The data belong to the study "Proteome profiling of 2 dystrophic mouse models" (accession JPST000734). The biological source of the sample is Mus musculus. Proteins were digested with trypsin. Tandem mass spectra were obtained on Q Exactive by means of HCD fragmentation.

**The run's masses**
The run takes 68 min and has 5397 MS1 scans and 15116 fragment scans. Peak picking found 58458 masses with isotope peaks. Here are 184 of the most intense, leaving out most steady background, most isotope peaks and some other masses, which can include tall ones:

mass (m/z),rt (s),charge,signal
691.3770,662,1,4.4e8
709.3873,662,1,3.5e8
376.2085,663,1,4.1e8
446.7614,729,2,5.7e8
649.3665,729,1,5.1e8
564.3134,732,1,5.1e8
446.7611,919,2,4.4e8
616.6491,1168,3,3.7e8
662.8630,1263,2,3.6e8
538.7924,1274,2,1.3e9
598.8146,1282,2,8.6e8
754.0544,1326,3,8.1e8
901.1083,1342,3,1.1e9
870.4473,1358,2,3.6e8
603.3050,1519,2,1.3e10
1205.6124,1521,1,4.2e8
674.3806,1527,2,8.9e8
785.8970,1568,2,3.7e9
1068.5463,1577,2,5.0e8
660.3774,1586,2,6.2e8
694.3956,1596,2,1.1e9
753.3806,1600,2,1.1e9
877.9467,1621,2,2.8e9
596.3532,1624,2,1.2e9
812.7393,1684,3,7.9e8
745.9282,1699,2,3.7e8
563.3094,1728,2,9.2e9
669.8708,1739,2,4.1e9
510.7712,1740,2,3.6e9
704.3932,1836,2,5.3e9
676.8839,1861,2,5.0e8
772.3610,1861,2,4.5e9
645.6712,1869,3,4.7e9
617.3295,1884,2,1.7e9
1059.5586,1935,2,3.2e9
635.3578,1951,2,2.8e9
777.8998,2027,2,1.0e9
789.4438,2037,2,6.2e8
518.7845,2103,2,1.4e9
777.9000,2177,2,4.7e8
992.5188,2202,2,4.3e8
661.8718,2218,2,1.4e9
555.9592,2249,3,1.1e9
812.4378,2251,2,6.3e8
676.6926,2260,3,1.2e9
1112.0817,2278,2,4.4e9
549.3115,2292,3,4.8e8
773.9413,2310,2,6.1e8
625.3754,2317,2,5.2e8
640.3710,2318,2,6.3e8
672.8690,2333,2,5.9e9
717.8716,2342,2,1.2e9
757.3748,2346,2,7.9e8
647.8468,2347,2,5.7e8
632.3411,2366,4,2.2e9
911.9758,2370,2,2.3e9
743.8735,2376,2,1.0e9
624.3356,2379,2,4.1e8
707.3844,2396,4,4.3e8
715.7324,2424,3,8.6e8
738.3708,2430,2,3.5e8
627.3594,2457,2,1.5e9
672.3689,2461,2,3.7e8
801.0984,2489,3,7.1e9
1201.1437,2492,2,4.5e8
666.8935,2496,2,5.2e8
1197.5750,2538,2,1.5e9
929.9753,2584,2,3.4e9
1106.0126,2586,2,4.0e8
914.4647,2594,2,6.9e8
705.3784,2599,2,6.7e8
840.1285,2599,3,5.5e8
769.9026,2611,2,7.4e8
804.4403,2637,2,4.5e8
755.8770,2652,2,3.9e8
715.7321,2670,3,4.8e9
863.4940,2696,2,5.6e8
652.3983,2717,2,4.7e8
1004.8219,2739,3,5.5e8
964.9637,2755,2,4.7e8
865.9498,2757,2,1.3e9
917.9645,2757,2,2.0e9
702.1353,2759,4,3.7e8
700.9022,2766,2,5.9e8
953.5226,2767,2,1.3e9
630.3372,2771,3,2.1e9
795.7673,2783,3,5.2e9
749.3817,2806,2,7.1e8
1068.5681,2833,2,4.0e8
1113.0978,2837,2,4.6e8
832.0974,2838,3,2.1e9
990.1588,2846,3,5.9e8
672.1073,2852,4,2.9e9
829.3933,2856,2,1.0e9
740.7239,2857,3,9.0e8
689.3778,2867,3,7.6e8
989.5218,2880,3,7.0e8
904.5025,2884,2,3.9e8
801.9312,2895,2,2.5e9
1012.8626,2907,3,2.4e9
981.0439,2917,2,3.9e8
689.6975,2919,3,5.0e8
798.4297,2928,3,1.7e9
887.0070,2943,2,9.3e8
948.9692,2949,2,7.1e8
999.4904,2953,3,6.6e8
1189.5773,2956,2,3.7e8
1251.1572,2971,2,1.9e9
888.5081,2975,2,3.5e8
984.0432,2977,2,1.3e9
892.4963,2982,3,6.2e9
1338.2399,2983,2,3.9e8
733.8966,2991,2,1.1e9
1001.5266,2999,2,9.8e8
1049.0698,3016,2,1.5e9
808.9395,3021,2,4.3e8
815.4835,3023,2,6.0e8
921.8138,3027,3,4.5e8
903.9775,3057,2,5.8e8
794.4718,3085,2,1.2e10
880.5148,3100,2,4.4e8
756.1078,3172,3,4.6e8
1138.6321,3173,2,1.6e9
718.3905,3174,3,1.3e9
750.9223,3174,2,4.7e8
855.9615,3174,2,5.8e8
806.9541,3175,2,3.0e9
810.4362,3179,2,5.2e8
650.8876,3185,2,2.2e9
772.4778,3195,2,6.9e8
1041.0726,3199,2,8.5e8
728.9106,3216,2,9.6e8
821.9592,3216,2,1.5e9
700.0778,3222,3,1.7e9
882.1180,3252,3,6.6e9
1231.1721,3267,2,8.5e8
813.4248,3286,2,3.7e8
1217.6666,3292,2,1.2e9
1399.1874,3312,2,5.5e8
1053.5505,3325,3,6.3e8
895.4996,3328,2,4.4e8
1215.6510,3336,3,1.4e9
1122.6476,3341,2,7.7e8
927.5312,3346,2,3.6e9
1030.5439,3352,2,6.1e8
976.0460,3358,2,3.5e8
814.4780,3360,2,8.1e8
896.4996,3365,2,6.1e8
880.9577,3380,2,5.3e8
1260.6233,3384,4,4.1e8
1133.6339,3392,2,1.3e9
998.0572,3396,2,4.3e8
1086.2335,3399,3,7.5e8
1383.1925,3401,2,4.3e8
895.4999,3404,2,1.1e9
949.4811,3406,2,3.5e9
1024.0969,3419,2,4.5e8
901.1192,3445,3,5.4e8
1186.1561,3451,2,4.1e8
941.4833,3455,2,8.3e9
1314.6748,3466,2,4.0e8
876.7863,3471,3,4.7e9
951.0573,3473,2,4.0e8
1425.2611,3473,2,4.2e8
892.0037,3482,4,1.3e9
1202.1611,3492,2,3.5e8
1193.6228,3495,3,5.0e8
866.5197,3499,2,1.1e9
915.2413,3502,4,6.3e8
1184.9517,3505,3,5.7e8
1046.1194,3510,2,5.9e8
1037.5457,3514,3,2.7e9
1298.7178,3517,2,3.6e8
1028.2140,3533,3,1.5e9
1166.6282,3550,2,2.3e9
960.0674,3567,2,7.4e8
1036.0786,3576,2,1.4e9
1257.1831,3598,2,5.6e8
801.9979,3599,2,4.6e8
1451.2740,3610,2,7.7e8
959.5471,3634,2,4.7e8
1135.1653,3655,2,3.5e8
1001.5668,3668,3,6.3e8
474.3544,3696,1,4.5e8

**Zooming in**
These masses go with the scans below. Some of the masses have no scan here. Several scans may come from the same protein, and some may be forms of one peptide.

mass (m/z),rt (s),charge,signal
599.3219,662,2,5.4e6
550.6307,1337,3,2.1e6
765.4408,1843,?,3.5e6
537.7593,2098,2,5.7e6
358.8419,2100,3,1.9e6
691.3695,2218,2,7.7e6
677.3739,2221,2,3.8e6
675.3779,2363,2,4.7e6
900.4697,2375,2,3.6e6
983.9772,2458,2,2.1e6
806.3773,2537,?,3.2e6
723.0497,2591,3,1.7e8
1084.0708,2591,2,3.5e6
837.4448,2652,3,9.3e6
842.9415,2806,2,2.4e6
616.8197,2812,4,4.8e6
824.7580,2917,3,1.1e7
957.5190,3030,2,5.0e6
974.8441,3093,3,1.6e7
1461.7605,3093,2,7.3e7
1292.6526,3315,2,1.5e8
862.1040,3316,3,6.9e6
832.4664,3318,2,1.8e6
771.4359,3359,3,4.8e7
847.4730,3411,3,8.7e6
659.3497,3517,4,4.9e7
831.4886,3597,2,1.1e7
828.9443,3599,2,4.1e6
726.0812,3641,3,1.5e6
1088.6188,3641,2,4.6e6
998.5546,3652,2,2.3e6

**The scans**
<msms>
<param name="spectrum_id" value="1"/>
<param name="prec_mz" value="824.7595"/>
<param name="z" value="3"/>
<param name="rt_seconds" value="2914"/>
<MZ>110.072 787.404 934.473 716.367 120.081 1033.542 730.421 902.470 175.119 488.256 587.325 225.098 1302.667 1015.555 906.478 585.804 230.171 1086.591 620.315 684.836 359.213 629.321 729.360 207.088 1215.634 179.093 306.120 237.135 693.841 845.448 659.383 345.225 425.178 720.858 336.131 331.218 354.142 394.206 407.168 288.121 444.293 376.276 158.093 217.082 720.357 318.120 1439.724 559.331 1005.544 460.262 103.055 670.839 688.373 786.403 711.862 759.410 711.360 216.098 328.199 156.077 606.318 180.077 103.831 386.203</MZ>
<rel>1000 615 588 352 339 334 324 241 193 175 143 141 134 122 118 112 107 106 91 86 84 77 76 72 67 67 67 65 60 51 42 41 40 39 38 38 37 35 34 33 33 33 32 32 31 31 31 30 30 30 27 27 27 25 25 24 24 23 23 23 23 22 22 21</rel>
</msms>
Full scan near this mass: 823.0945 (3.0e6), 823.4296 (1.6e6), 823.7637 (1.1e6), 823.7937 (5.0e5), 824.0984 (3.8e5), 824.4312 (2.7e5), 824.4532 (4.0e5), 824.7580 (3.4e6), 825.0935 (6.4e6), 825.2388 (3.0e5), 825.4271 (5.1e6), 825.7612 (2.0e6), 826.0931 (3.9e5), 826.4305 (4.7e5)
Fragment ions:
110.072,imm(H)
120.081,imm(F)
158.093,y(1)-NH3
175.119,y(1)
207.088,int HS-H2O
216.098,int SQ
217.082,int SE
225.098,int HS
230.171,tag ion
237.135,int VH
288.121,int SEA
328.199,y(3)-NH3
331.218,a(1)
336.131,int HSE-H2O
345.225,y(3)
354.142,int HSE
359.213,b(1)
386.203,int ASQV
425.178,int HSEA
444.293,y(4)
460.262,a(2)
488.256,b(2)
559.331,a(3)
585.804,b(8)++
587.325,b(3)
620.315,b(9)-H2O++
629.321,b(9)++
659.383,y(6)
684.836,b(10)-H2O++
688.373,a(4)
693.841,b(10)++
711.360,y(14)-H2O++
711.862,y(14)-H2O++ M+1
716.367,b(4)
729.360,b(11)++
730.421,y(7)
759.410,a(5)
787.404,b(5)
845.448,y(8)
902.470,y(9)
906.478,a(6)
934.473,b(6)
1005.544,a(7)
1015.555,y(10)
1033.542,b(7)
1086.591,y(11)
1215.634,y(12)
1302.667,y(13)
1439.724,y(14)
Ranked matches:
#1 [+229.1629]-EEVEAFVHSEALGDASQVAVR 99%
From: Carnosine synthase 1 (Carns1, Q6ZPS2)

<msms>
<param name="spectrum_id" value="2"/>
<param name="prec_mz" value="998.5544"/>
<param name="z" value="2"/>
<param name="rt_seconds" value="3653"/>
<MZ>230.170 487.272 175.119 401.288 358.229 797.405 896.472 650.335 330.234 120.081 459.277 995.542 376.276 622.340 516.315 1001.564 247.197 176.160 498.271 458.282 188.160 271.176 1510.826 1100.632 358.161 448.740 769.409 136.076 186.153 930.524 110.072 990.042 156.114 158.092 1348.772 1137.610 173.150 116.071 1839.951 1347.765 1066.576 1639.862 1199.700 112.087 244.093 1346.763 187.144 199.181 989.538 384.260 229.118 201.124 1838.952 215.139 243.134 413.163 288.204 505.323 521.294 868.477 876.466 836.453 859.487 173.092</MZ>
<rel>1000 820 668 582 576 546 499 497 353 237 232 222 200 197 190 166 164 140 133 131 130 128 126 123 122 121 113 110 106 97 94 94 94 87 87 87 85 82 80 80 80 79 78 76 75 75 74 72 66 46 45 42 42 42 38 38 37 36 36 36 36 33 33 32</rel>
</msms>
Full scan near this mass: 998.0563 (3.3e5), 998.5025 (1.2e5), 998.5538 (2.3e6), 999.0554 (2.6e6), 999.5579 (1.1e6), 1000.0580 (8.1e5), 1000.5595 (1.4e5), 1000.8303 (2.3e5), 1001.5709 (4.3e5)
Fragment ions:
112.087,imm(R-NH3)
120.081,imm(F)
136.076,imm(Y)
158.092,y(1)-NH3
173.092,int AT
175.119,y(1)
187.144,int TL-CO
201.124,int DI-CO
215.139,int TL
229.118,int DI
230.170,tag ion
243.134,int LQ[+0.9840]
271.176,y(2)-NH3
288.204,y(2)
330.234,a(1)
358.161,int LQ[+0.9840]D
358.229,b(1)
384.260,y(3)-NH3
401.288,y(3)
459.277,a(2)
487.272,b(2)
516.315,y(4)
622.340,a(3)
650.335,b(3)
769.409,a(4)
797.405,b(4)
859.487,y(7)
868.477,a(5)
896.472,b(5)
930.524,y(8)
989.538,p-H2O++
990.042,p-NH3++
995.542,b(6)
1001.564,y(9)
1066.576,b(7)
1100.632,y(10)
1137.610,b(8)
1199.700,y(11)
1346.763,y(12)
1347.765,y(12) M+1
1348.772,y(12) M+2
Ranked matches:
#1 [+229.1629]-QEYFVVAATLQ[+0.9840]DIIR 98%
From: Glycogen phosphorylase, muscle form (Pygm, Q9WUB3) (or a close relative)

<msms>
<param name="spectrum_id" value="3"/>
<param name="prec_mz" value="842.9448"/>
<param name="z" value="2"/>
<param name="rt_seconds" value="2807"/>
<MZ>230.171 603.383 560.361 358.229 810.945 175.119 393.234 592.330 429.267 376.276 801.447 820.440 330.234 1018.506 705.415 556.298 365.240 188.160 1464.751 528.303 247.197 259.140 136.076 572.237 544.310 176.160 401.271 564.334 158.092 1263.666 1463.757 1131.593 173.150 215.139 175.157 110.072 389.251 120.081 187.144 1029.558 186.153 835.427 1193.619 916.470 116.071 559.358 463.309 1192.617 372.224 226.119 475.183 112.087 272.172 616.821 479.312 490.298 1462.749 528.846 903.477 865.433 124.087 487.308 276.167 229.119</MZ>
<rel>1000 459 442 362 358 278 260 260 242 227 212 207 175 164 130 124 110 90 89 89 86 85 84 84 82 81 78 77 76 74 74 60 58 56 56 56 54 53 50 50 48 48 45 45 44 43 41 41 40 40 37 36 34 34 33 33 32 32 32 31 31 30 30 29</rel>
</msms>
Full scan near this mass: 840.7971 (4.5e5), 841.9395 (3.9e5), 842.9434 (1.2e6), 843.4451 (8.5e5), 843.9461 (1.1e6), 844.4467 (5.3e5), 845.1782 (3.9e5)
Fragment ions:
112.087,imm(R-NH3)
136.076,imm(Y)
158.092,y(1)-NH3
175.119,y(1)
230.171,tag ion
259.140,y(2)-NH3
276.167,y(2)
330.234,a(1)
358.229,b(1)
372.224,y(3)-NH3
389.251,y(3)
401.271,a(2)
429.267,b(2)
490.298,y(4)
564.334,a(3)
592.330,b(3)
603.383,y(5)
705.415,b(4)
801.447,y(7)-CH4SO
810.945,p-CH4SO++
820.440,b(5)
903.477,b(6)-CH4SO
916.470,y(8)-CH4SO
1018.506,b(7)-CH4SO
1029.558,y(9)-CH4SO
1131.593,b(8)-CH4SO
1192.617,y(10)-CH4SO
1193.619,y(10)-CH4SO M+1
1263.666,y(11)-CH4SO
Ranked matches:
#1 [+229.1629]-QAYLDM[+15.9949]DLTLTR 99%
From: Reticulon-2 (Rtn2, O70622)

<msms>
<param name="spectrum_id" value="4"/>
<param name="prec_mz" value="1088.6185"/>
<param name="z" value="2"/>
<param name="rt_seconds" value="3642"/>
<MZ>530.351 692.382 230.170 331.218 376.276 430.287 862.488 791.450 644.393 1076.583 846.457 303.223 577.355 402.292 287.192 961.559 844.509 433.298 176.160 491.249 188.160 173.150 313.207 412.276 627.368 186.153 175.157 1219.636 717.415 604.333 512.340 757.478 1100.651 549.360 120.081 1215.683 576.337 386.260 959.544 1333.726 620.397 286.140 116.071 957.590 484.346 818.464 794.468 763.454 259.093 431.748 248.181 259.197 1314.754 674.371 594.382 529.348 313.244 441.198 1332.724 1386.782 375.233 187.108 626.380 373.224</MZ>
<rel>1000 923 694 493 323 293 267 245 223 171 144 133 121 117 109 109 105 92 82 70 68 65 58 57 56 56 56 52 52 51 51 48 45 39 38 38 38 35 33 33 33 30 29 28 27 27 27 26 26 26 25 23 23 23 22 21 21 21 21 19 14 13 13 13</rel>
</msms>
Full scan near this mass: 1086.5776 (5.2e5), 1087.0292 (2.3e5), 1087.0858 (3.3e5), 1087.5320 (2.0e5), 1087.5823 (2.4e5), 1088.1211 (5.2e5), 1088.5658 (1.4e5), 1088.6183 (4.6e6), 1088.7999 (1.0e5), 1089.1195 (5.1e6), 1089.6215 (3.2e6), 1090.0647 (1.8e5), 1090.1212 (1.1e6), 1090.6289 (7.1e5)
Fragment ions:
120.081,imm(F)
230.170,tag ion
259.093,int DE[+14.0157]
286.140,int DVA
303.223,a(1)
331.218,b(1)
376.276,y(1)
402.292,a(2)
412.276,b(2)-H2O
430.287,b(2)
433.298,y(2)
512.340,y(3)-H2O
530.351,y(3)
549.360,a(3)
577.355,b(3)
626.380,y(4)-H2O
627.368,y(4)-NH3
644.393,y(4)
674.371,b(4)-H2O
692.382,b(4)
757.478,y(5)
763.454,a(5)
791.450,b(5)
844.509,y(6)
862.488,b(6)
957.590,y(7)
961.559,b(7)
1076.583,b(8)
1100.651,y(8)
1215.683,y(9)
1219.636,b(9)
1314.754,y(10)
1332.724,b(10)
1333.726,b(10) M+1
Ranked matches:
#1 [+229.1629]-TVFDVAVDE[+14.0157]LSLNPGK[+229.1629] 90%
From: Hexokinase-2 (Hk2, O08528)

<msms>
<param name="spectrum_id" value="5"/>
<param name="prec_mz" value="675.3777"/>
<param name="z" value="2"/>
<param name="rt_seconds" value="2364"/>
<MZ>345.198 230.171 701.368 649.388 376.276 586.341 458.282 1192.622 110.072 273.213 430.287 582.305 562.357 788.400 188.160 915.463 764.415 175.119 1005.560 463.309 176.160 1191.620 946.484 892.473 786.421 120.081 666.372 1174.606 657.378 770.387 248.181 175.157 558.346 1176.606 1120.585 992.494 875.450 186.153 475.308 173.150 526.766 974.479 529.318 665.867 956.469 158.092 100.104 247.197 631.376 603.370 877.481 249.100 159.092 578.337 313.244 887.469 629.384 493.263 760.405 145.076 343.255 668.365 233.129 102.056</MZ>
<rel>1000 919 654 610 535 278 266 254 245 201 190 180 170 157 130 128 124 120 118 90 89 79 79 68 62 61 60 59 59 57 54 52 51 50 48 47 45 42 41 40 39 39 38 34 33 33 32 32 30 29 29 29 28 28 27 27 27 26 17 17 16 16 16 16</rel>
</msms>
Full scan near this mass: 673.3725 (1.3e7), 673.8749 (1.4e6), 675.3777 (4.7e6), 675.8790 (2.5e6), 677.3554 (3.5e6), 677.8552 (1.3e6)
Fragment ions:
159.092,imm(W)
230.171,tag ion
345.198,b(1)
376.276,y(1)
430.287,a(2)
458.282,b(2)
558.346,a(3)
562.357,y(2)
586.341,b(3)
631.376,y(3)-H2O
649.388,y(3)
666.372,p-H2O++
701.368,b(4)
760.405,a(5)
764.415,y(4)
770.387,b(5)-H2O
788.400,b(5)
875.450,y(5)-NH3
892.473,y(5)
946.484,a(6)
956.469,b(6)-H2O
974.479,b(6)
1005.560,y(6)
Ranked matches:
#1 [+229.1629]-DIQDSWK[+229.1629] 99%
From: Alpha-N-acetylgalactosaminidase (Naga, Q9QWR8)

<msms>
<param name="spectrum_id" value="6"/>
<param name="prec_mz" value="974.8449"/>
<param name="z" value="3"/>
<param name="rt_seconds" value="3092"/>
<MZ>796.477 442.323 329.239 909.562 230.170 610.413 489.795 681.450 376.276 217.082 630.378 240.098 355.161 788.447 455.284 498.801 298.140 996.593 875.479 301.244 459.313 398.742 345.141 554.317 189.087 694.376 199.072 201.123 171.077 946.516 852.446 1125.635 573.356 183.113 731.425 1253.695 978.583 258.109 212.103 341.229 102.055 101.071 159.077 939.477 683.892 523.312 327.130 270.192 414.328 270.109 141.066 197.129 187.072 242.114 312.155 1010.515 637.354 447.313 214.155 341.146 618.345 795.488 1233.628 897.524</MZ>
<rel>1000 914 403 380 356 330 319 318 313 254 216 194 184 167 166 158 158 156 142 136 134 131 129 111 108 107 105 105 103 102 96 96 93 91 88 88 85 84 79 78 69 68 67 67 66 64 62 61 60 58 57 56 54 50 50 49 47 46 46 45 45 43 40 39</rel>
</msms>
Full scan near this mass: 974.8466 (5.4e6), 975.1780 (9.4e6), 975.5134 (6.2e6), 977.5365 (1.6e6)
Fragment ions:
101.071,imm(Q)
102.055,imm(E)
141.066,int GT-H2O
159.077,int GT
171.077,int ST-H2O
183.113,int LS-H2O
187.072,int AD
189.087,int ST
199.072,int SE-H2O
201.123,int LS
217.082,int SE
230.170,tag ion
240.098,int EQ-H2O
258.109,int EQ
301.244,a(1)
327.130,int SEQ-H2O
329.239,b(1)
345.141,int SEQ
355.161,int PAAD
376.276,y(1)
414.328,a(2)
442.323,b(2)
459.313,y(2)-CH4SO
523.312,y(2)
573.356,y(3)-CH4SO
610.413,b(4)
630.378,y(4)-CH4SO
637.354,y(3)
681.450,b(5)
694.376,y(4)
731.425,y(5)-CH4SO
788.447,y(6)-CH4SO
796.477,b(6)
852.446,y(6)
875.479,y(7)-CH4SO
909.562,b(7)
939.477,y(7)
946.516,y(8)-CH4SO
978.583,b(8)-H2O
996.593,b(8)
1010.515,y(8)
1125.635,b(9)
1233.628,y(11)-CH4SO
1253.695,b(10)
Ranked matches:
#1 [+229.1629]-VIPAADLSEQISTAGTEASGTGNM[+15.9949]K[+229.1629] 99%
From: Glycogen phosphorylase, muscle form (Pygm, Q9WUB3)

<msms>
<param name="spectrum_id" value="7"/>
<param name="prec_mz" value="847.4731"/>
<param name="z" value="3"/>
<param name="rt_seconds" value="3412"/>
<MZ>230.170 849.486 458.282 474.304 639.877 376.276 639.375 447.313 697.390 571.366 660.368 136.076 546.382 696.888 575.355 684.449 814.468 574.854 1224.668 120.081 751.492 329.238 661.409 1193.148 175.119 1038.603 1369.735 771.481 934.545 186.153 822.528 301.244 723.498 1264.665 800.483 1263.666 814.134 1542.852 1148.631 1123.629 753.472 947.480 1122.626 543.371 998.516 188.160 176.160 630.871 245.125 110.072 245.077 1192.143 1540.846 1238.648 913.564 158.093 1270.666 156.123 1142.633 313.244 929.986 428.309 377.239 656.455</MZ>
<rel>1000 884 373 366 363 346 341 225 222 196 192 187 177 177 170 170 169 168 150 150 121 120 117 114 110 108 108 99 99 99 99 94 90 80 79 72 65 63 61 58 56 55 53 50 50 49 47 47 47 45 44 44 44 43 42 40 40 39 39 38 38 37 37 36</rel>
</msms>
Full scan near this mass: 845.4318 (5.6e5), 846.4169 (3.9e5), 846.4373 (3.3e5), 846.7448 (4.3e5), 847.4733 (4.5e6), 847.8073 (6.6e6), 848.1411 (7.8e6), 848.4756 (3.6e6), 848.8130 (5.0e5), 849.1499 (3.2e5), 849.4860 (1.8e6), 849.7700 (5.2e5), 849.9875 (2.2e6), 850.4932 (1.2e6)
Fragment ions:
120.081,imm(F)
136.076,imm(Y)
230.170,tag ion
376.276,y(1)
377.239,b(4)-H2O++
447.313,y(2)
458.282,b(1)
543.371,a(2)
546.382,y(3)
571.366,b(2)
574.854,y(8)++
575.355,y(8)++ M+1
639.375,y(9)++
639.877,y(9)++ M+1
656.455,a(3)
661.409,y(4)
684.449,b(3)
696.888,y(10)++
697.390,y(10)++ M+1
753.472,b(4)-H2O
771.481,b(4)
800.483,y(5)-NH3
913.564,y(6)-NH3
934.545,b(5)
1148.631,b(7)
1263.666,b(8)
1264.665,b(8) M+1
Ranked matches:
#1 [+229.1629]-K[+100.0160]LLSYVDDEAFIRDVAK[+229.1629] 90%
From: Glycogen phosphorylase, muscle form (Pygm, Q9WUB3)

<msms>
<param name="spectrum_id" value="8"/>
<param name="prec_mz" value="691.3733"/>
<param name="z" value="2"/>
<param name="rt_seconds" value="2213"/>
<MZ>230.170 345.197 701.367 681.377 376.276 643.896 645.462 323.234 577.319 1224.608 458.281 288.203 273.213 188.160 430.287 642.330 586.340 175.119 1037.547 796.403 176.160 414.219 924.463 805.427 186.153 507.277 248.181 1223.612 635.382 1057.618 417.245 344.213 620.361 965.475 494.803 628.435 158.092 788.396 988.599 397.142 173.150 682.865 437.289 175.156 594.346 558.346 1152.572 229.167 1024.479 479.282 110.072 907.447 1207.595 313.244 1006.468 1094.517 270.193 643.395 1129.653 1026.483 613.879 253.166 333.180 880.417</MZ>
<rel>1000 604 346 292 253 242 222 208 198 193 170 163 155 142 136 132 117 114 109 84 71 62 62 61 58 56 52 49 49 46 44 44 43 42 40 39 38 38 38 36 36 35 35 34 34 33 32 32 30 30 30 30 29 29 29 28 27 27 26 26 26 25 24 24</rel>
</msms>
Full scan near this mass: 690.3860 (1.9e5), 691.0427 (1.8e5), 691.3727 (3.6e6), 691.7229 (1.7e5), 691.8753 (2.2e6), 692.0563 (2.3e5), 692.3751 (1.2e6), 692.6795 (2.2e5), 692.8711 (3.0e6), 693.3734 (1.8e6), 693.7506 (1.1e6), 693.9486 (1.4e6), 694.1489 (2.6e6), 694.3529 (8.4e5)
Compared with scan 5, this peptide measures about 31.99 Da heavier. The peaks in common include scan 5's b(1), b(2), b(3), b(4), b(5) and y(1). Moved by the same mass: scan 5's b(6) to 1006.468, y(2) to 594.346, y(3) to 681.377, y(4) to 796.403, y(5) to 924.463.
Fragment ions:
230.170,tag ion
345.197,b(1)
376.276,y(1)
430.287,a(2)
458.281,b(2)
558.346,a(3)
577.319,y(2)-NH3
586.340,b(3)
594.346,y(2)
681.377,y(3)
682.865,p-NH3++
701.367,b(4)
788.396,b(5)
796.403,y(4)
924.463,y(5)
1006.468,b(6)
1037.547,y(6)
Ranked matches:
#1 [+229.1629]-DIQDSW[+31.9898]K[+229.1629] 90%
From: Alpha-N-acetylgalactosaminidase (Naga, Q9QWR8)

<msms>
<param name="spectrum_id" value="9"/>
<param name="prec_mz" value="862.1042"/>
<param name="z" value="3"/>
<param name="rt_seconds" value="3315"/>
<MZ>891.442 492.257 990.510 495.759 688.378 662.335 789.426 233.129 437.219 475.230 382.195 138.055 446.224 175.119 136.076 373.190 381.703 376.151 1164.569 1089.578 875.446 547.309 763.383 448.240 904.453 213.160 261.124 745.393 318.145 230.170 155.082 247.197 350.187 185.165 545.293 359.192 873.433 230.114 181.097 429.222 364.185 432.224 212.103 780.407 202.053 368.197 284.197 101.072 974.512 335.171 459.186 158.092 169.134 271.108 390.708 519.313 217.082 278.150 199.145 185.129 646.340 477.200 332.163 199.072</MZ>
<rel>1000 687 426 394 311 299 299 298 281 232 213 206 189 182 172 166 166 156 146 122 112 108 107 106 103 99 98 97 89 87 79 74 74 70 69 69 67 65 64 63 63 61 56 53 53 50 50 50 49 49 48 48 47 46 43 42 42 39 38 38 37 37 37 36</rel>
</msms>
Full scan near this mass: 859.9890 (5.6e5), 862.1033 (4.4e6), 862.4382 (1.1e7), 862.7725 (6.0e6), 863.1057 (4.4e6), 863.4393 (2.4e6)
Fragment ions:
101.072,imm(Q)
136.076,imm(Y)
155.082,int PG
158.092,y(1)-NH3
175.119,y(1)
185.129,int LA
185.165,int VL-CO
199.072,int DT-H2O
199.145,int VV
212.103,int TQ-H2O
213.160,int VL
217.082,int DT
230.114,int TQ
230.170,tag ion
233.129,int PY-CO
261.124,int PY
284.197,int VLA
318.145,int PGY
332.163,int LAM[+15.9949]
376.151,int PYD
448.240,b(1)
475.230,y(4)-NH3
477.200,int PYDT
492.257,y(4)
519.313,a(2)
547.309,b(2)
662.335,b(3)
688.378,y(6)
763.383,b(4)
789.426,y(7)
873.433,b(5)-H2O
891.442,b(5)
904.453,y(8)
990.510,b(6)
1089.578,b(7)
1164.569,y(10)
Ranked matches:
#1 [+229.1629]-W[+31.9898]VDTQVVLAM[+15.9949]PYDTPVPGYR 90%
From: Glycogen phosphorylase, muscle form (Pygm, Q9WUB3)

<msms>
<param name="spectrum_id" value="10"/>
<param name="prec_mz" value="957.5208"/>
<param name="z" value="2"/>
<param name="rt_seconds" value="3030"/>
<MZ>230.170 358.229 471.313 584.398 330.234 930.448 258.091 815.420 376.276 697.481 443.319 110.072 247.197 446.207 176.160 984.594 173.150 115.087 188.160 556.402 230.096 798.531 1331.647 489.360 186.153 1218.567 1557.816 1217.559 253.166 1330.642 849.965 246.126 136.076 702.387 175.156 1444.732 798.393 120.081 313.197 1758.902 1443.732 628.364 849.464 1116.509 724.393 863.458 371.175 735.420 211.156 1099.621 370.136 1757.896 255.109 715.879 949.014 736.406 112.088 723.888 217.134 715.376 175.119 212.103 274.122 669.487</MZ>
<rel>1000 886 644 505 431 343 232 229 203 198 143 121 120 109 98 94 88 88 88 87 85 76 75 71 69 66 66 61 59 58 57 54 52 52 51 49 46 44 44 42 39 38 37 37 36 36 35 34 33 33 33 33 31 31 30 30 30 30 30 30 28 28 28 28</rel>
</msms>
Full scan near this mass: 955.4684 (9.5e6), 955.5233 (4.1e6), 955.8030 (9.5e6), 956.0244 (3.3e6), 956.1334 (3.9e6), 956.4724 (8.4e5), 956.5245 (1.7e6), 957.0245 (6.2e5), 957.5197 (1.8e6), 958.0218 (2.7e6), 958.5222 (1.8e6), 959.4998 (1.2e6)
Fragment ions:
112.088,imm(R-NH3)
212.103,int NP
230.096,int PC[+57.0215]-CO
230.170,tag ion
246.126,int C[+57.0215]I-CO
258.091,int PC[+57.0215]
274.122,int C[+57.0215]I
330.234,a(1)
358.229,b(1)
371.175,int PC[+57.0215]I
443.319,a(2)
446.207,y(4)
471.313,b(2)
556.402,a(3)
584.398,b(3)
628.364,b(9)++
669.487,a(4)
697.481,b(4)
798.393,y(7)-NH3
798.531,b(5)
815.420,y(7)
863.458,b(13)++
930.448,y(8)
949.014,p-NH3++
984.594,b(7)
1099.621,b(8)
1116.509,y(10)
1217.559,y(11)
1218.567,y(11) M+1
1330.642,y(12)
1331.647,y(12) M+1
1443.732,y(13)
1444.732,y(13) M+1
Ranked matches:
#1 [+229.1629]-QLLLTADDRVNPC[+57.0215]IG 99%
From: Fructose-bisphosphate aldolase A (Aldoa, P05064)

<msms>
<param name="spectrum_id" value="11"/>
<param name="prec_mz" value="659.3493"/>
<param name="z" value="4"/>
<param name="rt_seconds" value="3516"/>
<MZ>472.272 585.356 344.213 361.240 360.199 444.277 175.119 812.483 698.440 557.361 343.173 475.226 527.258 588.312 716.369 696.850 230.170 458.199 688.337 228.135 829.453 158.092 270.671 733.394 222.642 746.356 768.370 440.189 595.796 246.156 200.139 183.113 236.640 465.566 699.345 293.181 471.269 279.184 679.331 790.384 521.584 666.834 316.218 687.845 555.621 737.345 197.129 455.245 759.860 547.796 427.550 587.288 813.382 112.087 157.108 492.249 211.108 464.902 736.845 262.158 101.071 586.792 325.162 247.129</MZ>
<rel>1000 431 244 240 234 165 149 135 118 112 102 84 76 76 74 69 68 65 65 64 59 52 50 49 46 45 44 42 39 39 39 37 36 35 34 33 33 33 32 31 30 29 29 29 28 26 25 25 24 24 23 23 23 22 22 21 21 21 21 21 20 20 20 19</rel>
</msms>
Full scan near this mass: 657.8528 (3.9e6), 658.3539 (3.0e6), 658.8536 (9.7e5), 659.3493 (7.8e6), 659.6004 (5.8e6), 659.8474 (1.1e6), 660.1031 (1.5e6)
Fragment ions:
101.071,imm(Q)
112.087,imm(R-NH3)
157.108,y(1)-H2O
158.092,y(1)-NH3
175.119,y(1)
200.139,int LN-CO
228.135,int LN
230.170,tag ion
246.156,y(2)
316.218,a(1)
343.173,y(3)-NH3
344.213,b(1)
360.199,y(3)
444.277,a(2)
455.245,b(2)-NH3
458.199,y(4)-NH3
472.272,b(2)
475.226,y(4)
557.361,a(3)
585.356,b(3)
588.312,y(5)
698.440,b(4)
699.345,y(6)-NH3
716.369,y(6)
812.483,b(5)
829.453,y(7)
Ranked matches:
#1 [+229.1629]-NQILNLTTDNANILLQIDNAR with a calcium ion in place of two protons (+37.947 Da) (unlocalised) 90%
From: Keratin, type I cytoskeletal 10 (KRT10, P13645, Homo sapiens) (or a close relative), a common contaminant

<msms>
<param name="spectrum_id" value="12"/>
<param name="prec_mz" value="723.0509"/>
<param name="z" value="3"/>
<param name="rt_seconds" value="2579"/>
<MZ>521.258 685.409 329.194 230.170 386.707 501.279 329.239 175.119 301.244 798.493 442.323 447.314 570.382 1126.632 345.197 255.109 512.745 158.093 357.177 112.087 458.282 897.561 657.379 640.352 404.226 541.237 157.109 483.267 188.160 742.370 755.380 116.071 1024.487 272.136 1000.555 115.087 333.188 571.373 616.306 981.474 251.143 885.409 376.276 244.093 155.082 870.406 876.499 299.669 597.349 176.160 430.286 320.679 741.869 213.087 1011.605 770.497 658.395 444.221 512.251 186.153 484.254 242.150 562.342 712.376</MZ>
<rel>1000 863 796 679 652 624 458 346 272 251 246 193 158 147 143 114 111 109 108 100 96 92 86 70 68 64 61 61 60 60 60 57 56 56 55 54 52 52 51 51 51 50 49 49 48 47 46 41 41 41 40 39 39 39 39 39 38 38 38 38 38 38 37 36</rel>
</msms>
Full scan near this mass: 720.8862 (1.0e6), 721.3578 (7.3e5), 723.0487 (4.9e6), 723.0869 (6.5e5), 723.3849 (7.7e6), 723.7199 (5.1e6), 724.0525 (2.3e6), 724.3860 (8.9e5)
Fragment ions:
112.087,imm(R-NH3)
155.082,int GP
157.109,y(1)-H2O
158.093,y(1)-NH3
175.119,y(1)
213.087,int PD
230.170,tag ion
242.150,int LQ
244.093,int QD
251.143,y(5)++
272.136,int DR
301.244,a(1)
320.679,y(6)-NH3++
329.194,y(6)++
329.239,b(1)
333.188,y(3)
357.177,int LQD
386.707,y(7)++
404.226,y(4)
442.323,b(2)
444.221,y(8)++
483.267,y(5)-H2O
484.254,y(5)-NH3
501.279,y(5)
512.251,y(10)-H2O++
512.745,y(10)-NH3++
521.258,y(10)++
570.382,b(3)
640.352,y(6)-NH3
657.379,y(6)
685.409,b(4)
741.869,y(14)++
742.370,y(14)++ M+1
755.380,y(7)-NH3
770.497,a(5)
798.493,b(5)
870.406,y(8)-NH3
897.561,b(6)
1011.605,b(7)
1024.487,y(10)-NH3
1126.632,b(8)
Ranked matches:
#1 [+229.1629]-VLQDLVNDGPDDRPAGTR 99%
From: PDZ and LIM domain protein 3 (Pdlim3, O70209)

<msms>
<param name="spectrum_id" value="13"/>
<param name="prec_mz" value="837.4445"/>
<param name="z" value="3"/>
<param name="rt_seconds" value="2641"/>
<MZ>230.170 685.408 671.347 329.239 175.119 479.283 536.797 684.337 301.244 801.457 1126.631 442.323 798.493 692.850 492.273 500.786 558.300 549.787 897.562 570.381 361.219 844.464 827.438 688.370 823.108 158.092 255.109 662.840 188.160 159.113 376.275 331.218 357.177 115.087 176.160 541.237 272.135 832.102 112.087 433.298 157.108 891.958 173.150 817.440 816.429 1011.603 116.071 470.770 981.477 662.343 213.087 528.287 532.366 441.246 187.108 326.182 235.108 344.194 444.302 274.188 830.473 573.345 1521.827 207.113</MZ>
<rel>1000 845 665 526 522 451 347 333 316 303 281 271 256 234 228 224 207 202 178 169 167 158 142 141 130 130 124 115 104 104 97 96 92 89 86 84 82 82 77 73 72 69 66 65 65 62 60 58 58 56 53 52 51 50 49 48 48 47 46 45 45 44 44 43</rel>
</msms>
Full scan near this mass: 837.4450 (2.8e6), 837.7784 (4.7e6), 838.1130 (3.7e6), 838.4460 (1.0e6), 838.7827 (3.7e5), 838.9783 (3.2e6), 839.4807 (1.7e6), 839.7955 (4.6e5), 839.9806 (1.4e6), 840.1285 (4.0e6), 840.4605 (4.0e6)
Against scan 12, the neutral mass is about 343.18 Da heavier. The peaks in common include that scan's b(2), b(3), b(4), b(5), b(6), b(7), b(8) and y(1). Shifted by that mass, divided by the ion's charge: scan 12's y(5) to 844.464 (y(8) here), y(6)++ to 500.786 (y(9)++ here), y(7)++ to 558.300 (y(10)++ here), y(10)++ to 692.850 (y(13)++ here).
Fragment ions:
112.087,imm(R-NH3)
157.108,y(1)-H2O
158.092,y(1)-NH3
159.113,int SV-CO
175.119,y(1)
187.108,int SV
213.087,int PD
230.170,tag ion
272.135,int DR
274.188,y(2)
301.244,a(1)
329.239,b(1)
344.194,y(3)-NH3
357.177,int LQD
361.219,y(3)
442.323,b(2)
492.273,y(9)-NH3++
500.786,y(9)++
549.787,y(10)-NH3++
558.300,y(10)++
570.381,b(3)
684.337,y(13)-NH3++
685.408,b(4)
692.850,y(13)++
798.493,b(5)
827.438,y(8)-NH3
844.464,y(8)
897.562,b(6)
1011.603,b(7)
1126.631,b(8)
Ranked matches:
#1 [+229.1629]-VLQDLVNDGPDDRPAGTR[+0.9840]SVR 70%
#2 other 30%
From: PDZ and LIM domain protein 3 (Pdlim3, O70209), if the peptide is right

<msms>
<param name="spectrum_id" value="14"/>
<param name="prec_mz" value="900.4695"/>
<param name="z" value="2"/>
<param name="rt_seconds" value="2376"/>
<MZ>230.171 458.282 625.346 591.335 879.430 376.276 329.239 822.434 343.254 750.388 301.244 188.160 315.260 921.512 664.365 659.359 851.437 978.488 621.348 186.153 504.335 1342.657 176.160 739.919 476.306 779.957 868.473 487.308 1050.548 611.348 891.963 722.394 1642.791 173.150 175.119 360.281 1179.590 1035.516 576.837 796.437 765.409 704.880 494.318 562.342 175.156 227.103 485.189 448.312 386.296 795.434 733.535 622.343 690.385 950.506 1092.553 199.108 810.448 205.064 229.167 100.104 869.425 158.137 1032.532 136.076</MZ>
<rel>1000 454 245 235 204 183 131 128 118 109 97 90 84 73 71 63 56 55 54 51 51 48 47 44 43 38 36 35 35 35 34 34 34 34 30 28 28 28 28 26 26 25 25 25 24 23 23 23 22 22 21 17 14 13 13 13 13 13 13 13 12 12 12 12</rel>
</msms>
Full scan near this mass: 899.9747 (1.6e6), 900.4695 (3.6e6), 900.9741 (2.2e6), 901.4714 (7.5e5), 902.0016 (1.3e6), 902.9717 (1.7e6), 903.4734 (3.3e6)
Fragment ions:
136.076,imm(Y)
230.171,tag ion
315.260,a(1)
343.254,b(1)
376.276,y(1)
458.282,b(2)
487.308,y(2)-NH3
504.335,y(2)
621.348,b(3)
664.365,y(3)
722.394,a(4)
750.388,b(4)
765.409,y(4)
822.434,y(5)
851.437,a(5)
879.430,b(5)
921.512,y(6)
1032.532,y(7)-H2O
1035.516,b(7)
1050.548,y(7)
1179.590,y(8)
1342.657,y(9)
Ranked matches:
#1 [+229.1629]-LDYEEVGTC[+57.0215]QK[+229.1629] 99%
From: TBC1 domain family member 4 (Tbc1d4, Q8BYJ6)

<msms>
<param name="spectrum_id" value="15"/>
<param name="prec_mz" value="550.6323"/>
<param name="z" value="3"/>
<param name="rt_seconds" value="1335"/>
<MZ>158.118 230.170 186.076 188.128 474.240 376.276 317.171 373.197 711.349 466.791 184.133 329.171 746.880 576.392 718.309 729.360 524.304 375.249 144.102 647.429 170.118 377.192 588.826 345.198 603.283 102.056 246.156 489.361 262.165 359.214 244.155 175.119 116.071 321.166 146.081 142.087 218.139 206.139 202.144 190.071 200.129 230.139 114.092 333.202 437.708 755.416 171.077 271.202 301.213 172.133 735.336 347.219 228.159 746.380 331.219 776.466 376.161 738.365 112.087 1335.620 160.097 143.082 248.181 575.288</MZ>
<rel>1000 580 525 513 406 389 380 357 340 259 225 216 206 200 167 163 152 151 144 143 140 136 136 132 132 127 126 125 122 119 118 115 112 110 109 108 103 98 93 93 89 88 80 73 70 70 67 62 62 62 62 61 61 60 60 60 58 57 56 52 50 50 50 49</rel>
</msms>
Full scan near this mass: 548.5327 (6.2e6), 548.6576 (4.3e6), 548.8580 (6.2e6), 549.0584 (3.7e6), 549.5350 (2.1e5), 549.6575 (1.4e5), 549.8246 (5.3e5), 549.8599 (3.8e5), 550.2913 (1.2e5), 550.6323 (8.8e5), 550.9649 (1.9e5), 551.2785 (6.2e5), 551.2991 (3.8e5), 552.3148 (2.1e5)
Fragment ions:
102.056,imm(E)
112.087,imm(R-NH3)
230.170,tag ion
331.219,a(1)
359.214,b(1)
376.276,y(1)
437.708,b(5)++
466.791,y(6)++
474.240,b(2)
489.361,y(2)
524.304,y(7)++
575.288,a(3)
576.392,y(3)
588.826,y(8)++
603.283,b(3)
647.429,y(4)
718.309,b(4)
776.466,y(5)
Ranked matches:
#1 [+229.1629]-EDEDREASLK[+229.1629] 99%
From: Kinesin family member 13B (Kif13b, A0A286YCV9)

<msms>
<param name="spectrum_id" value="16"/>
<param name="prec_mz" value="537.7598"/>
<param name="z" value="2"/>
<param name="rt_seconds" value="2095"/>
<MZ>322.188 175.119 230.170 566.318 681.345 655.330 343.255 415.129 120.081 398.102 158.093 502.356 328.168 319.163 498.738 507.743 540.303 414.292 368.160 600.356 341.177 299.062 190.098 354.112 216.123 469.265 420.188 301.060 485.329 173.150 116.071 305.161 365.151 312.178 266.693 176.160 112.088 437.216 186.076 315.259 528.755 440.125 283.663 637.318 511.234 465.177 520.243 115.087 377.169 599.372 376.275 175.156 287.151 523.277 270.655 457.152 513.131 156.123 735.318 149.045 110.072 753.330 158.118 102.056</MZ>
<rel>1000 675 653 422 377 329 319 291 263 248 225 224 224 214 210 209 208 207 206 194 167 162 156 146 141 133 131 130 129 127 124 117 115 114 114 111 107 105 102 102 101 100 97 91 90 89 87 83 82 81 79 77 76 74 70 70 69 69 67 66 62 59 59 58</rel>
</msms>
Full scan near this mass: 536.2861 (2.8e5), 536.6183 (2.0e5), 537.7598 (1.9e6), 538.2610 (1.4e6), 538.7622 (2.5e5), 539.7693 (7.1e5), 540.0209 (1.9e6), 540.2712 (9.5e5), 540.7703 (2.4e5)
Fragment ions:
112.088,imm(R-NH3)
120.081,imm(F)
158.093,y(1)-NH3
175.119,y(1)
230.170,tag ion
305.161,y(2)-NH3
315.259,a(1)
322.188,y(2)
343.255,b(1)
414.292,b(2)
457.152,y(3)-H2O
485.329,b(3)
528.755,p-H2O++
600.356,b(4)
735.318,b(5)-H2O
753.330,b(5)
Ranked matches:
#1 [+229.1629]-LAADDFR with a calcium ion in place of two protons (+37.947 Da); the site is not settled 90%
From: Keratin, type I cytoskeletal 10 (KRT10, P13645, Homo sapiens) (or a close relative), a common contaminant

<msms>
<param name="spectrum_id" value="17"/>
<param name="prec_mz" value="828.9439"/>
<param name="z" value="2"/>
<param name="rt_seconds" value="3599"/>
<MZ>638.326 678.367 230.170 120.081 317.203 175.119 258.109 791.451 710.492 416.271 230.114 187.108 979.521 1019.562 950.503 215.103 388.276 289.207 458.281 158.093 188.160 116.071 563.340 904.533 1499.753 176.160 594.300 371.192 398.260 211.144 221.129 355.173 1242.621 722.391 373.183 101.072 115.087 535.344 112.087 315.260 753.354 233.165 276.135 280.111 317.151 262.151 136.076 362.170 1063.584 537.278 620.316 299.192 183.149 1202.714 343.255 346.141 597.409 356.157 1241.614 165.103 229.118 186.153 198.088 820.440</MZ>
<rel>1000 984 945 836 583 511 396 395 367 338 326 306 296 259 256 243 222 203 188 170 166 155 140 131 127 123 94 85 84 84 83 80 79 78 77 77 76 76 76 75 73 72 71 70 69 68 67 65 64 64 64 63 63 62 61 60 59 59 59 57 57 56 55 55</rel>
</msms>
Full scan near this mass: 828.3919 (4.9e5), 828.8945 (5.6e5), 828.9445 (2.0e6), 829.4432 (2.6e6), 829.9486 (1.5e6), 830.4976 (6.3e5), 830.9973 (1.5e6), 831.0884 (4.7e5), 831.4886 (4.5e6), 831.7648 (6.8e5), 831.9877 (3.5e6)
Fragment ions:
101.072,imm(Q)
112.087,imm(R-NH3)
120.081,imm(F)
158.093,y(1)-NH3
175.119,y(1)
229.118,int DL
230.170,tag ion
262.151,y(2)
276.135,int FQ
289.207,a(1)
317.203,b(1)
362.170,int VFD
373.183,y(3)-NH3
388.276,a(2)
398.260,b(2)-H2O
416.271,b(2)
535.344,a(3)
537.278,y(4)
563.340,b(3)
620.316,y(5)-H2O
638.326,y(5)
678.367,b(4)
753.354,y(6)
791.451,b(5)
904.533,b(6)
979.521,y(8)
1019.562,b(7)
1241.614,y(10)
1242.621,y(10) M+1
Ranked matches:
#1 [+229.1629]-SVFDLIDTFQSR 99%
From: Coiled-coil domain-containing protein 80 (Ccdc80, Q8R2G6)

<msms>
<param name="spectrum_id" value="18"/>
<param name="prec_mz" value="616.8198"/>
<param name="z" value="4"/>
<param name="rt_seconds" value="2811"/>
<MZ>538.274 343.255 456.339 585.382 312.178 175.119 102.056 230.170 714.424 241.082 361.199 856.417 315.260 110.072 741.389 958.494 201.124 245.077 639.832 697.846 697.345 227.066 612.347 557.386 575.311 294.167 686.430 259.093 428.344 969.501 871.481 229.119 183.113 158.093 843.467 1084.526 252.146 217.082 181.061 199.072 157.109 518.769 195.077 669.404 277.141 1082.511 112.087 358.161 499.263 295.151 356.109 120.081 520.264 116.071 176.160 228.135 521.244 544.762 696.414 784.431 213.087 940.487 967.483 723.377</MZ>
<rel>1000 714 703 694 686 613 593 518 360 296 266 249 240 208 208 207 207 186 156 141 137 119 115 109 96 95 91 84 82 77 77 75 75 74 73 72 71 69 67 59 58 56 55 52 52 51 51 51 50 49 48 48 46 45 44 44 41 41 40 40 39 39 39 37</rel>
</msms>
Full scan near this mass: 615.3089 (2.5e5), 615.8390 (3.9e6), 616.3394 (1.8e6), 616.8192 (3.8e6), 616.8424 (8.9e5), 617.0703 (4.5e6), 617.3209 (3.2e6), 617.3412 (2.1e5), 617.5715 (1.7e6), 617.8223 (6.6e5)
Fragment ions:
102.056,imm(E)
110.072,imm(H)
112.087,imm(R-NH3)
157.109,y(1)-H2O
158.093,y(1)-NH3
175.119,y(1)
201.124,int DL-CO
213.087,int DP
217.082,int ED-CO
227.066,int ED-H2O
228.135,int LN
229.119,int DL
230.170,tag ion
241.082,int EE-H2O
245.077,int ED
259.093,int EE
294.167,y(2)-H2O
295.151,y(2)-NH3
312.178,y(2)
315.260,a(1)
343.255,b(1)
358.161,int EDL
428.344,a(2)
456.339,b(2)
499.263,int NIRD
518.769,y(8)++
520.264,y(4)-H2O
521.244,y(4)-NH3
538.274,y(4)
557.386,a(3)
575.311,y(9)++
585.382,b(3)
639.832,y(10)++
686.430,a(4)
696.414,b(4)-H2O
697.345,y(11)++
697.846,y(11)++ M+1
714.424,b(4)
843.467,b(5)
940.487,b(6)-H2O
958.494,b(6)
Ranked matches:
#1 [+229.1629]-LLEEEDLDELNIRDPEHR 99%
From: SAM and SH3 domain-containing protein 1 (Sash1, P59808)

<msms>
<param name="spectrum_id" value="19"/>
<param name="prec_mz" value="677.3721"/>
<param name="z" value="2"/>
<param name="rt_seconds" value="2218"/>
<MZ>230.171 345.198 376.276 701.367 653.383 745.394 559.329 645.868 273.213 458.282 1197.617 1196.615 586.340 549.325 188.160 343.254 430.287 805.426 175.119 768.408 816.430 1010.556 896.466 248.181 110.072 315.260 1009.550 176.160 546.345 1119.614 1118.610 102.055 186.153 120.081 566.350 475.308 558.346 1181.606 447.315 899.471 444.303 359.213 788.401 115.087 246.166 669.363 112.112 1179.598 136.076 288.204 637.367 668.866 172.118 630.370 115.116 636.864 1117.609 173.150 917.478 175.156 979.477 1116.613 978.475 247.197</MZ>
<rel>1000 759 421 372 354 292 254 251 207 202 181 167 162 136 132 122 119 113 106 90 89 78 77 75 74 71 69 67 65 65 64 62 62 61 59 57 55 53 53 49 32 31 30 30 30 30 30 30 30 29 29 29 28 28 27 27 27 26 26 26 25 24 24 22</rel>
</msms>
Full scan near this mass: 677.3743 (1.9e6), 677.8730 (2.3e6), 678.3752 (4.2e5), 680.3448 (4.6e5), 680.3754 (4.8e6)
Compared with scan 5, the neutral mass is about 3.99 Da heavier. Shared peaks include scan 5's b(1), b(2), b(3), b(4), b(5) and y(1). Moved by the same mass: scan 5's b(6) to 978.475, y(2) to 566.350, y(3) to 653.383, y(4) to 768.408, y(5) to 896.466.
Fragment ions:
230.171,tag ion
345.198,b(1)
376.276,y(1)
430.287,a(2)
458.282,b(2)
549.325,y(2)-NH3
558.346,a(3)
566.350,y(2)
586.340,b(3)
653.383,y(3)
668.866,p-NH3++
669.363,p-NH3++ M+1
701.367,b(4)
768.408,y(4)
788.401,b(5)
896.466,y(5)
978.475,b(6)
979.477,b(6) M+1
1009.550,y(6)
1010.556,y(6) M+1
Ranked matches:
#1 [+229.1629]-DIQDSW[+3.9949]K[+229.1629] 90%
From: Alpha-N-acetylgalactosaminidase (Naga, Q9QWR8)

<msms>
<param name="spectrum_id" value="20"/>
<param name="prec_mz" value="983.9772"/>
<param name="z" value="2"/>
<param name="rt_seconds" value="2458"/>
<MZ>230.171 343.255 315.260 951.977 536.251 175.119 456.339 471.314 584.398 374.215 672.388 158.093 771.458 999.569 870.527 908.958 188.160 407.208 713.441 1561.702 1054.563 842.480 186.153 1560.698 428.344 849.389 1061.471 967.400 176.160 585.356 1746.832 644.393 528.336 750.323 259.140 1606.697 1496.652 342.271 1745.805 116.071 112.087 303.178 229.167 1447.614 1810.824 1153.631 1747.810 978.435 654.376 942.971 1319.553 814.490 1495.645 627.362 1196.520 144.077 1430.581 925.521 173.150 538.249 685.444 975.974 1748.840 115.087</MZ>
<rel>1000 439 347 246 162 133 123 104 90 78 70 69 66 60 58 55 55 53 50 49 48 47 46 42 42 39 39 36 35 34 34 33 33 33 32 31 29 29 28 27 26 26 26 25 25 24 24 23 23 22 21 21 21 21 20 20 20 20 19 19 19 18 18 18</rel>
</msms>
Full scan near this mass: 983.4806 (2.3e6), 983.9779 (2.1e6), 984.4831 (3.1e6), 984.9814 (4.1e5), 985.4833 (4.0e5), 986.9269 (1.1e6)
Fragment ions:
112.087,imm(R-NH3)
158.093,y(1)-NH3
175.119,y(1)
230.171,tag ion
303.178,y(3)
315.260,a(1)
343.255,b(1)
374.215,y(4)
428.344,a(2)
456.339,b(2)
584.398,b(3)
685.444,a(4)
713.441,b(4)
750.323,y(7)
814.490,a(5)
842.480,b(5)
849.389,y(8)
925.521,b(6)-CH4SO
951.977,p-CH4SO++
978.435,y(9)
1054.563,b(7)-CH4SO
1061.471,y(10)-CH4SO
1153.631,b(8)-CH4SO
1319.553,y(12)-CH4SO
1447.614,y(13)-CH4SO
1560.698,y(14)-CH4SO
1561.702,y(14)-CH4SO M+1
1606.697,y(14)-H2O
Ranked matches:
#1 [+229.1629]-IIQEEM[+15.9949]EVC[+57.0215]SEAAGR 99%
From: Protein prenyltransferase alpha subunit repeat containing 1 (Ptar1, A0A494B9V8)
Probable second peptide in the scan: [+229.1629]-IQGGSVVEMQGDEMTR (2+), giving y(3) 407.208, b(2) 471.314, b(3) 528.336, y(4) 536.251, b(4) 585.356, b(5) 672.388, b(6) 771.458, b(7) 870.527, y(8) 967.400, b(8) 999.569, y(14) 1495.645

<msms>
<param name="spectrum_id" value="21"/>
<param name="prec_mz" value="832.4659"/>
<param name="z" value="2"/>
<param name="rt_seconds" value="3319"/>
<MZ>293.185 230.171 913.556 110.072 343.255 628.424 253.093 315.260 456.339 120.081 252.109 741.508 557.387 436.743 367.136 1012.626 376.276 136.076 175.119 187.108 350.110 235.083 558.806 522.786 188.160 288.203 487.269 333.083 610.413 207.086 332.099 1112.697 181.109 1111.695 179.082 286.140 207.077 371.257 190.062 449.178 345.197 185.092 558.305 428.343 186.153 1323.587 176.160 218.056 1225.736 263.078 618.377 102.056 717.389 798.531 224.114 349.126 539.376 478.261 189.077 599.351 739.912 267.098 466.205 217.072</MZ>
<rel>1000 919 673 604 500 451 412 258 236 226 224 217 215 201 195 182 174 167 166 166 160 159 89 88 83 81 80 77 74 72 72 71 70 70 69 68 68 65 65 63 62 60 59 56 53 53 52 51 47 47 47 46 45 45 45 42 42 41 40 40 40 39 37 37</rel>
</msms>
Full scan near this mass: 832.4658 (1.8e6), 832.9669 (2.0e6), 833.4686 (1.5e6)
Fragment ions:
110.072,imm(H)
187.108,y(2)
230.171,tag ion
286.140,int IGD
315.260,a(1)
343.255,b(1)
367.136,int NHD
428.343,a(2)
456.339,b(2)
466.205,int VNHD
539.376,b(3)-H2O
557.387,b(3)
610.413,b(4)-H2O
628.424,b(4)
741.508,b(5)
798.531,b(6)
913.556,b(7)
1012.626,b(8)
1111.695,b(9)
1112.697,b(9) M+1
1225.736,b(10)
Ranked matches:
#1 [+229.1629]-LITAIGDVVNHDPA 99%
From: Glycogen phosphorylase, muscle form (Pygm, Q9WUB3)

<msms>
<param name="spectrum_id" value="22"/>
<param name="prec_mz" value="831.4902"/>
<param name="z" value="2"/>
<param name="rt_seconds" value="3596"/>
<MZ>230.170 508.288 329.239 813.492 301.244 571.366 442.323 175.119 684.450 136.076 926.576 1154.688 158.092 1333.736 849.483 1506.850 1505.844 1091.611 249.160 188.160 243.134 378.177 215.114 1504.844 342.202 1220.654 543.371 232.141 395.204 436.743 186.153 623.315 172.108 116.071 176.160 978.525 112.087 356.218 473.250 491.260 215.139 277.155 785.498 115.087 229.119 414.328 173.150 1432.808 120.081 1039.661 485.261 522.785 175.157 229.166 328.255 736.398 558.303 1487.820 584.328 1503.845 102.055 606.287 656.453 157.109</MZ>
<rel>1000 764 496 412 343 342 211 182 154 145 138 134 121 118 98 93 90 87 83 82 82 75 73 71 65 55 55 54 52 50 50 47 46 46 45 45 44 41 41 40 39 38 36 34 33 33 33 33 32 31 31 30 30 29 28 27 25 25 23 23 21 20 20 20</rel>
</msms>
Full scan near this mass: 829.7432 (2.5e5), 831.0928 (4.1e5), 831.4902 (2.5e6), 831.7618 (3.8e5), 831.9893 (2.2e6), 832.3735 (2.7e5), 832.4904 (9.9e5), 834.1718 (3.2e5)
Fragment ions:
102.055,imm(E)
112.087,imm(R-NH3)
136.076,imm(Y)
157.109,y(1)-H2O
158.092,y(1)-NH3
175.119,y(1)
215.114,y(2)-NH3
215.139,int LE-CO
229.119,int LD
230.170,tag ion
232.141,y(2)
243.134,int LE
249.160,int LY-CO
277.155,int LY
301.244,a(1)
329.239,b(1)
342.202,int ILD
356.218,int LEL
378.177,y(3)-NH3
395.204,y(3)
414.328,a(2)
442.323,b(2)
485.261,int LELE
491.260,y(4)-NH3
508.288,y(4)
543.371,a(3)
571.366,b(3)
606.287,y(5)-NH3
623.315,y(5)
656.453,a(4)
684.450,b(4)
736.398,y(6)
785.498,a(5)
813.492,b(5)
849.483,y(7)
926.576,b(6)
978.525,y(8)
1039.661,b(7)
1091.611,y(9)
1154.688,b(8)
1220.654,y(10)
1333.736,y(11)
Ranked matches:
#1 [+229.1629]-VLELEILDLYGR 99%
From: Hamartin (Tsc1, Q9EP53)

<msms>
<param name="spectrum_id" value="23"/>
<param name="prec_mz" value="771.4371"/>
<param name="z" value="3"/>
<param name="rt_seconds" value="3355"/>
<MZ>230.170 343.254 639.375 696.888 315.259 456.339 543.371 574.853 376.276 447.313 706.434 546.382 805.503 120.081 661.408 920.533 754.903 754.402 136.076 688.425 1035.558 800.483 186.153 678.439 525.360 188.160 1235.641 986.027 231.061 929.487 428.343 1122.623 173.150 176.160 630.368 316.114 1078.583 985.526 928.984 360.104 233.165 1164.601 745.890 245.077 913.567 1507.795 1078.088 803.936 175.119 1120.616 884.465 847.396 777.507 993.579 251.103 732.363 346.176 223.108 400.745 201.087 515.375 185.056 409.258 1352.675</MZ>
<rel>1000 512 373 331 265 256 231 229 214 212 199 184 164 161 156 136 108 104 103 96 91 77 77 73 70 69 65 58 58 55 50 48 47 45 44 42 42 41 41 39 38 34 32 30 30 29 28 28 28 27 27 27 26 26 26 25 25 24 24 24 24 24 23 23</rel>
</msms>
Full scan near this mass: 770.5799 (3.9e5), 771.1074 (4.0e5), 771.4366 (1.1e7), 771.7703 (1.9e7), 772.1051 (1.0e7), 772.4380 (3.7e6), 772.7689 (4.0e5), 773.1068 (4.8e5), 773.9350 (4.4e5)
Against scan 7, the neutral mass is about 228.11 Da lighter. Shared peaks include that scan's y(1), y(2), y(3), y(4), y(8)++, y(9)++ and y(10)++. Shifted by that mass: that scan's b(2) to 343.254 (b(1) here), b(3) to 456.339 (b(2) here), b(4) to 543.371 (b(3) here), b(5) to 706.434 (b(4) here), b(7) to 920.533 (b(6) here).
Fragment ions:
120.081,imm(F)
136.076,imm(Y)
201.087,int EA
223.108,int SY-CO
230.170,tag ion
231.061,int DD
245.077,int DE
251.103,int SY
315.259,a(1)
316.114,int DEA
343.254,b(1)
360.104,int DDE
376.276,y(1)
400.745,y(5)-NH3++
409.258,y(5)++
428.343,a(2)
447.313,y(2)
456.339,b(2)
515.375,a(3)
525.360,b(3)-H2O
543.371,b(3)
546.382,y(3)
574.853,y(8)++
630.368,y(9)-H2O++
639.375,y(9)++
661.408,y(4)
678.439,a(4)
688.425,b(4)-H2O
696.888,y(10)++
706.434,b(4)
745.890,y(11)-NH3++
754.402,y(11)++
754.903,y(11)++ M+1
777.507,a(5)
800.483,y(5)-NH3
803.936,y(12)++
805.503,b(5)
913.567,y(6)-NH3
920.533,b(6)
928.984,y(14)++
929.487,y(14)++ M+1
985.526,y(15)++
986.027,y(15)++ M+1
1035.558,b(7)
1164.601,b(8)
1235.641,b(9)
1507.795,y(11)
Ranked matches:
#1 [+229.1629]-LLSYVDDEAFIRDVAK[+229.1629] 99%
From: Glycogen phosphorylase, muscle form (Pygm, Q9WUB3)

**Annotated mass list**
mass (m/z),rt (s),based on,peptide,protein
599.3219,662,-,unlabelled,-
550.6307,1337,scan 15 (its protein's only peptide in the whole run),[+229.1629]-EDEDREASLK[+229.1629],Kif13b (rests on one peptide)
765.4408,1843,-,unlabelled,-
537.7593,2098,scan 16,[+229.1629]-LAADDFR with a calcium ion in place of two protons (+37.947 Da) (unlocalised),"KRT10 of Homo sapiens (or a close relative), a contaminant"
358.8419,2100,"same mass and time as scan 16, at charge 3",[+229.1629]-LAADDFR + a calcium ion in place of two protons (+37.947 Da) (site open),"KRT10 of Homo sapiens (or a close relative), a contaminant"
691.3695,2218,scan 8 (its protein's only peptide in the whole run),[+229.1629]-DIQDSW[+31.9898]K[+229.1629],Naga (rests on one peptide)
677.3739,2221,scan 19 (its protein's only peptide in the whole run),[+229.1629]-DIQDSW[+3.9949]K[+229.1629],Naga (rests on one peptide)
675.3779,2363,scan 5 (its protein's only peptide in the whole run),[+229.1629]-DIQDSWK[+229.1629],Naga (rests on one peptide)
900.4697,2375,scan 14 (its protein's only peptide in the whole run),[+229.1629]-LDYEEVGTC[+57.0215]QK[+229.1629],Tbc1d4 (rests on one peptide)
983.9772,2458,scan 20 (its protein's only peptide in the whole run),[+229.1629]-IIQEEM[+15.9949]EVC[+57.0215]SEAAGR,Ptar1 (rests on one peptide)
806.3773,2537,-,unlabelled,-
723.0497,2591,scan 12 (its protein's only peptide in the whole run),[+229.1629]-VLQDLVNDGPDDRPAGTR,Pdlim3 (rests on one peptide)
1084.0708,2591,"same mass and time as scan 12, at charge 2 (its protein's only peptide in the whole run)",[+229.1629]-VLQDLVNDGPDDRPAGTR,Pdlim3 (rests on one peptide)
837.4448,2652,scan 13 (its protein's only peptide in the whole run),[+229.1629]-VLQDLVNDGPDDRPAGTR[+0.9840]SVR (uncertain),"Pdlim3, if the peptide is right (rests on one peptide)"
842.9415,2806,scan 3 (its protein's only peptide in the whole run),[+229.1629]-QAYLDM[+15.9949]DLTLTR,Rtn2 (rests on one peptide)
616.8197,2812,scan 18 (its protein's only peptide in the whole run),[+229.1629]-LLEEEDLDELNIRDPEHR,Sash1 (rests on one peptide)
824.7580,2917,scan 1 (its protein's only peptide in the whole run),[+229.1629]-EEVEAFVHSEALGDASQVAVR,Carns1 (rests on one peptide)
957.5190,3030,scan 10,[+229.1629]-QLLLTADDRVNPC[+57.0215]IG,Aldoa
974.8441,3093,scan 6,[+229.1629]-VIPAADLSEQISTAGTEASGTGNM[+15.9949]K[+229.1629],Pygm
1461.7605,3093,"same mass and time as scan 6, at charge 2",[+229.1629]-VIPAADLSEQISTAGTEASGTGNM[+15.9949]K[+229.1629],Pygm
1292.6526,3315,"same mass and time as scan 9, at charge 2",[+229.1629]-W[+31.9898]VDTQVVLAM[+15.9949]PYDTPVPGYR,Pygm
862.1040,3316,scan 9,[+229.1629]-W[+31.9898]VDTQVVLAM[+15.9949]PYDTPVPGYR,Pygm
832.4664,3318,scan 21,[+229.1629]-LITAIGDVVNHDPA,Pygm
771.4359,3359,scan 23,[+229.1629]-LLSYVDDEAFIRDVAK[+229.1629],Pygm
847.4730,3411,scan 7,[+229.1629]-K[+100.0160]LLSYVDDEAFIRDVAK[+229.1629],Pygm
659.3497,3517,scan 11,[+229.1629]-NQILNLTTDNANILLQIDNAR + a calcium ion in place of two protons (+37.947 Da) (site open),"KRT10 of Homo sapiens (or a close relative), a contaminant"
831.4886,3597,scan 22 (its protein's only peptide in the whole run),[+229.1629]-VLELEILDLYGR,Tsc1 (rests on one peptide)
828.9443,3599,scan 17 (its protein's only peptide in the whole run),[+229.1629]-SVFDLIDTFQSR,Ccdc80 (rests on one peptide)
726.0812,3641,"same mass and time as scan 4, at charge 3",[+229.1629]-TVFDVAVDE[+14.0157]LSLNPGK[+229.1629],Hk2
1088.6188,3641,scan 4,[+229.1629]-TVFDVAVDE[+14.0157]LSLNPGK[+229.1629],Hk2
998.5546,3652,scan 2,[+229.1629]-QEYFVVAATLQ[+0.9840]DIIR,Pygm (or a close relative)

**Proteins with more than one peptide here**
- Scans 2, 6, 7, 9, 21 and 23: 6 peptides of Glycogen phosphorylase, muscle form (Pygm, Q9WUB3). These scans cover residues 216-235, 296-310, 521-537, 623-636 and 657-681 of its 842 residues. 1 of the peptides could also come from a close relative.
- Scans 11 and 16: 2 peptides of Keratin, type I cytoskeletal 10 (KRT10, P13645, Homo sapiens), a common contaminant. These scans cover residues 208-235 of its 584 residues. 1 of the peptides could also come from a close relative.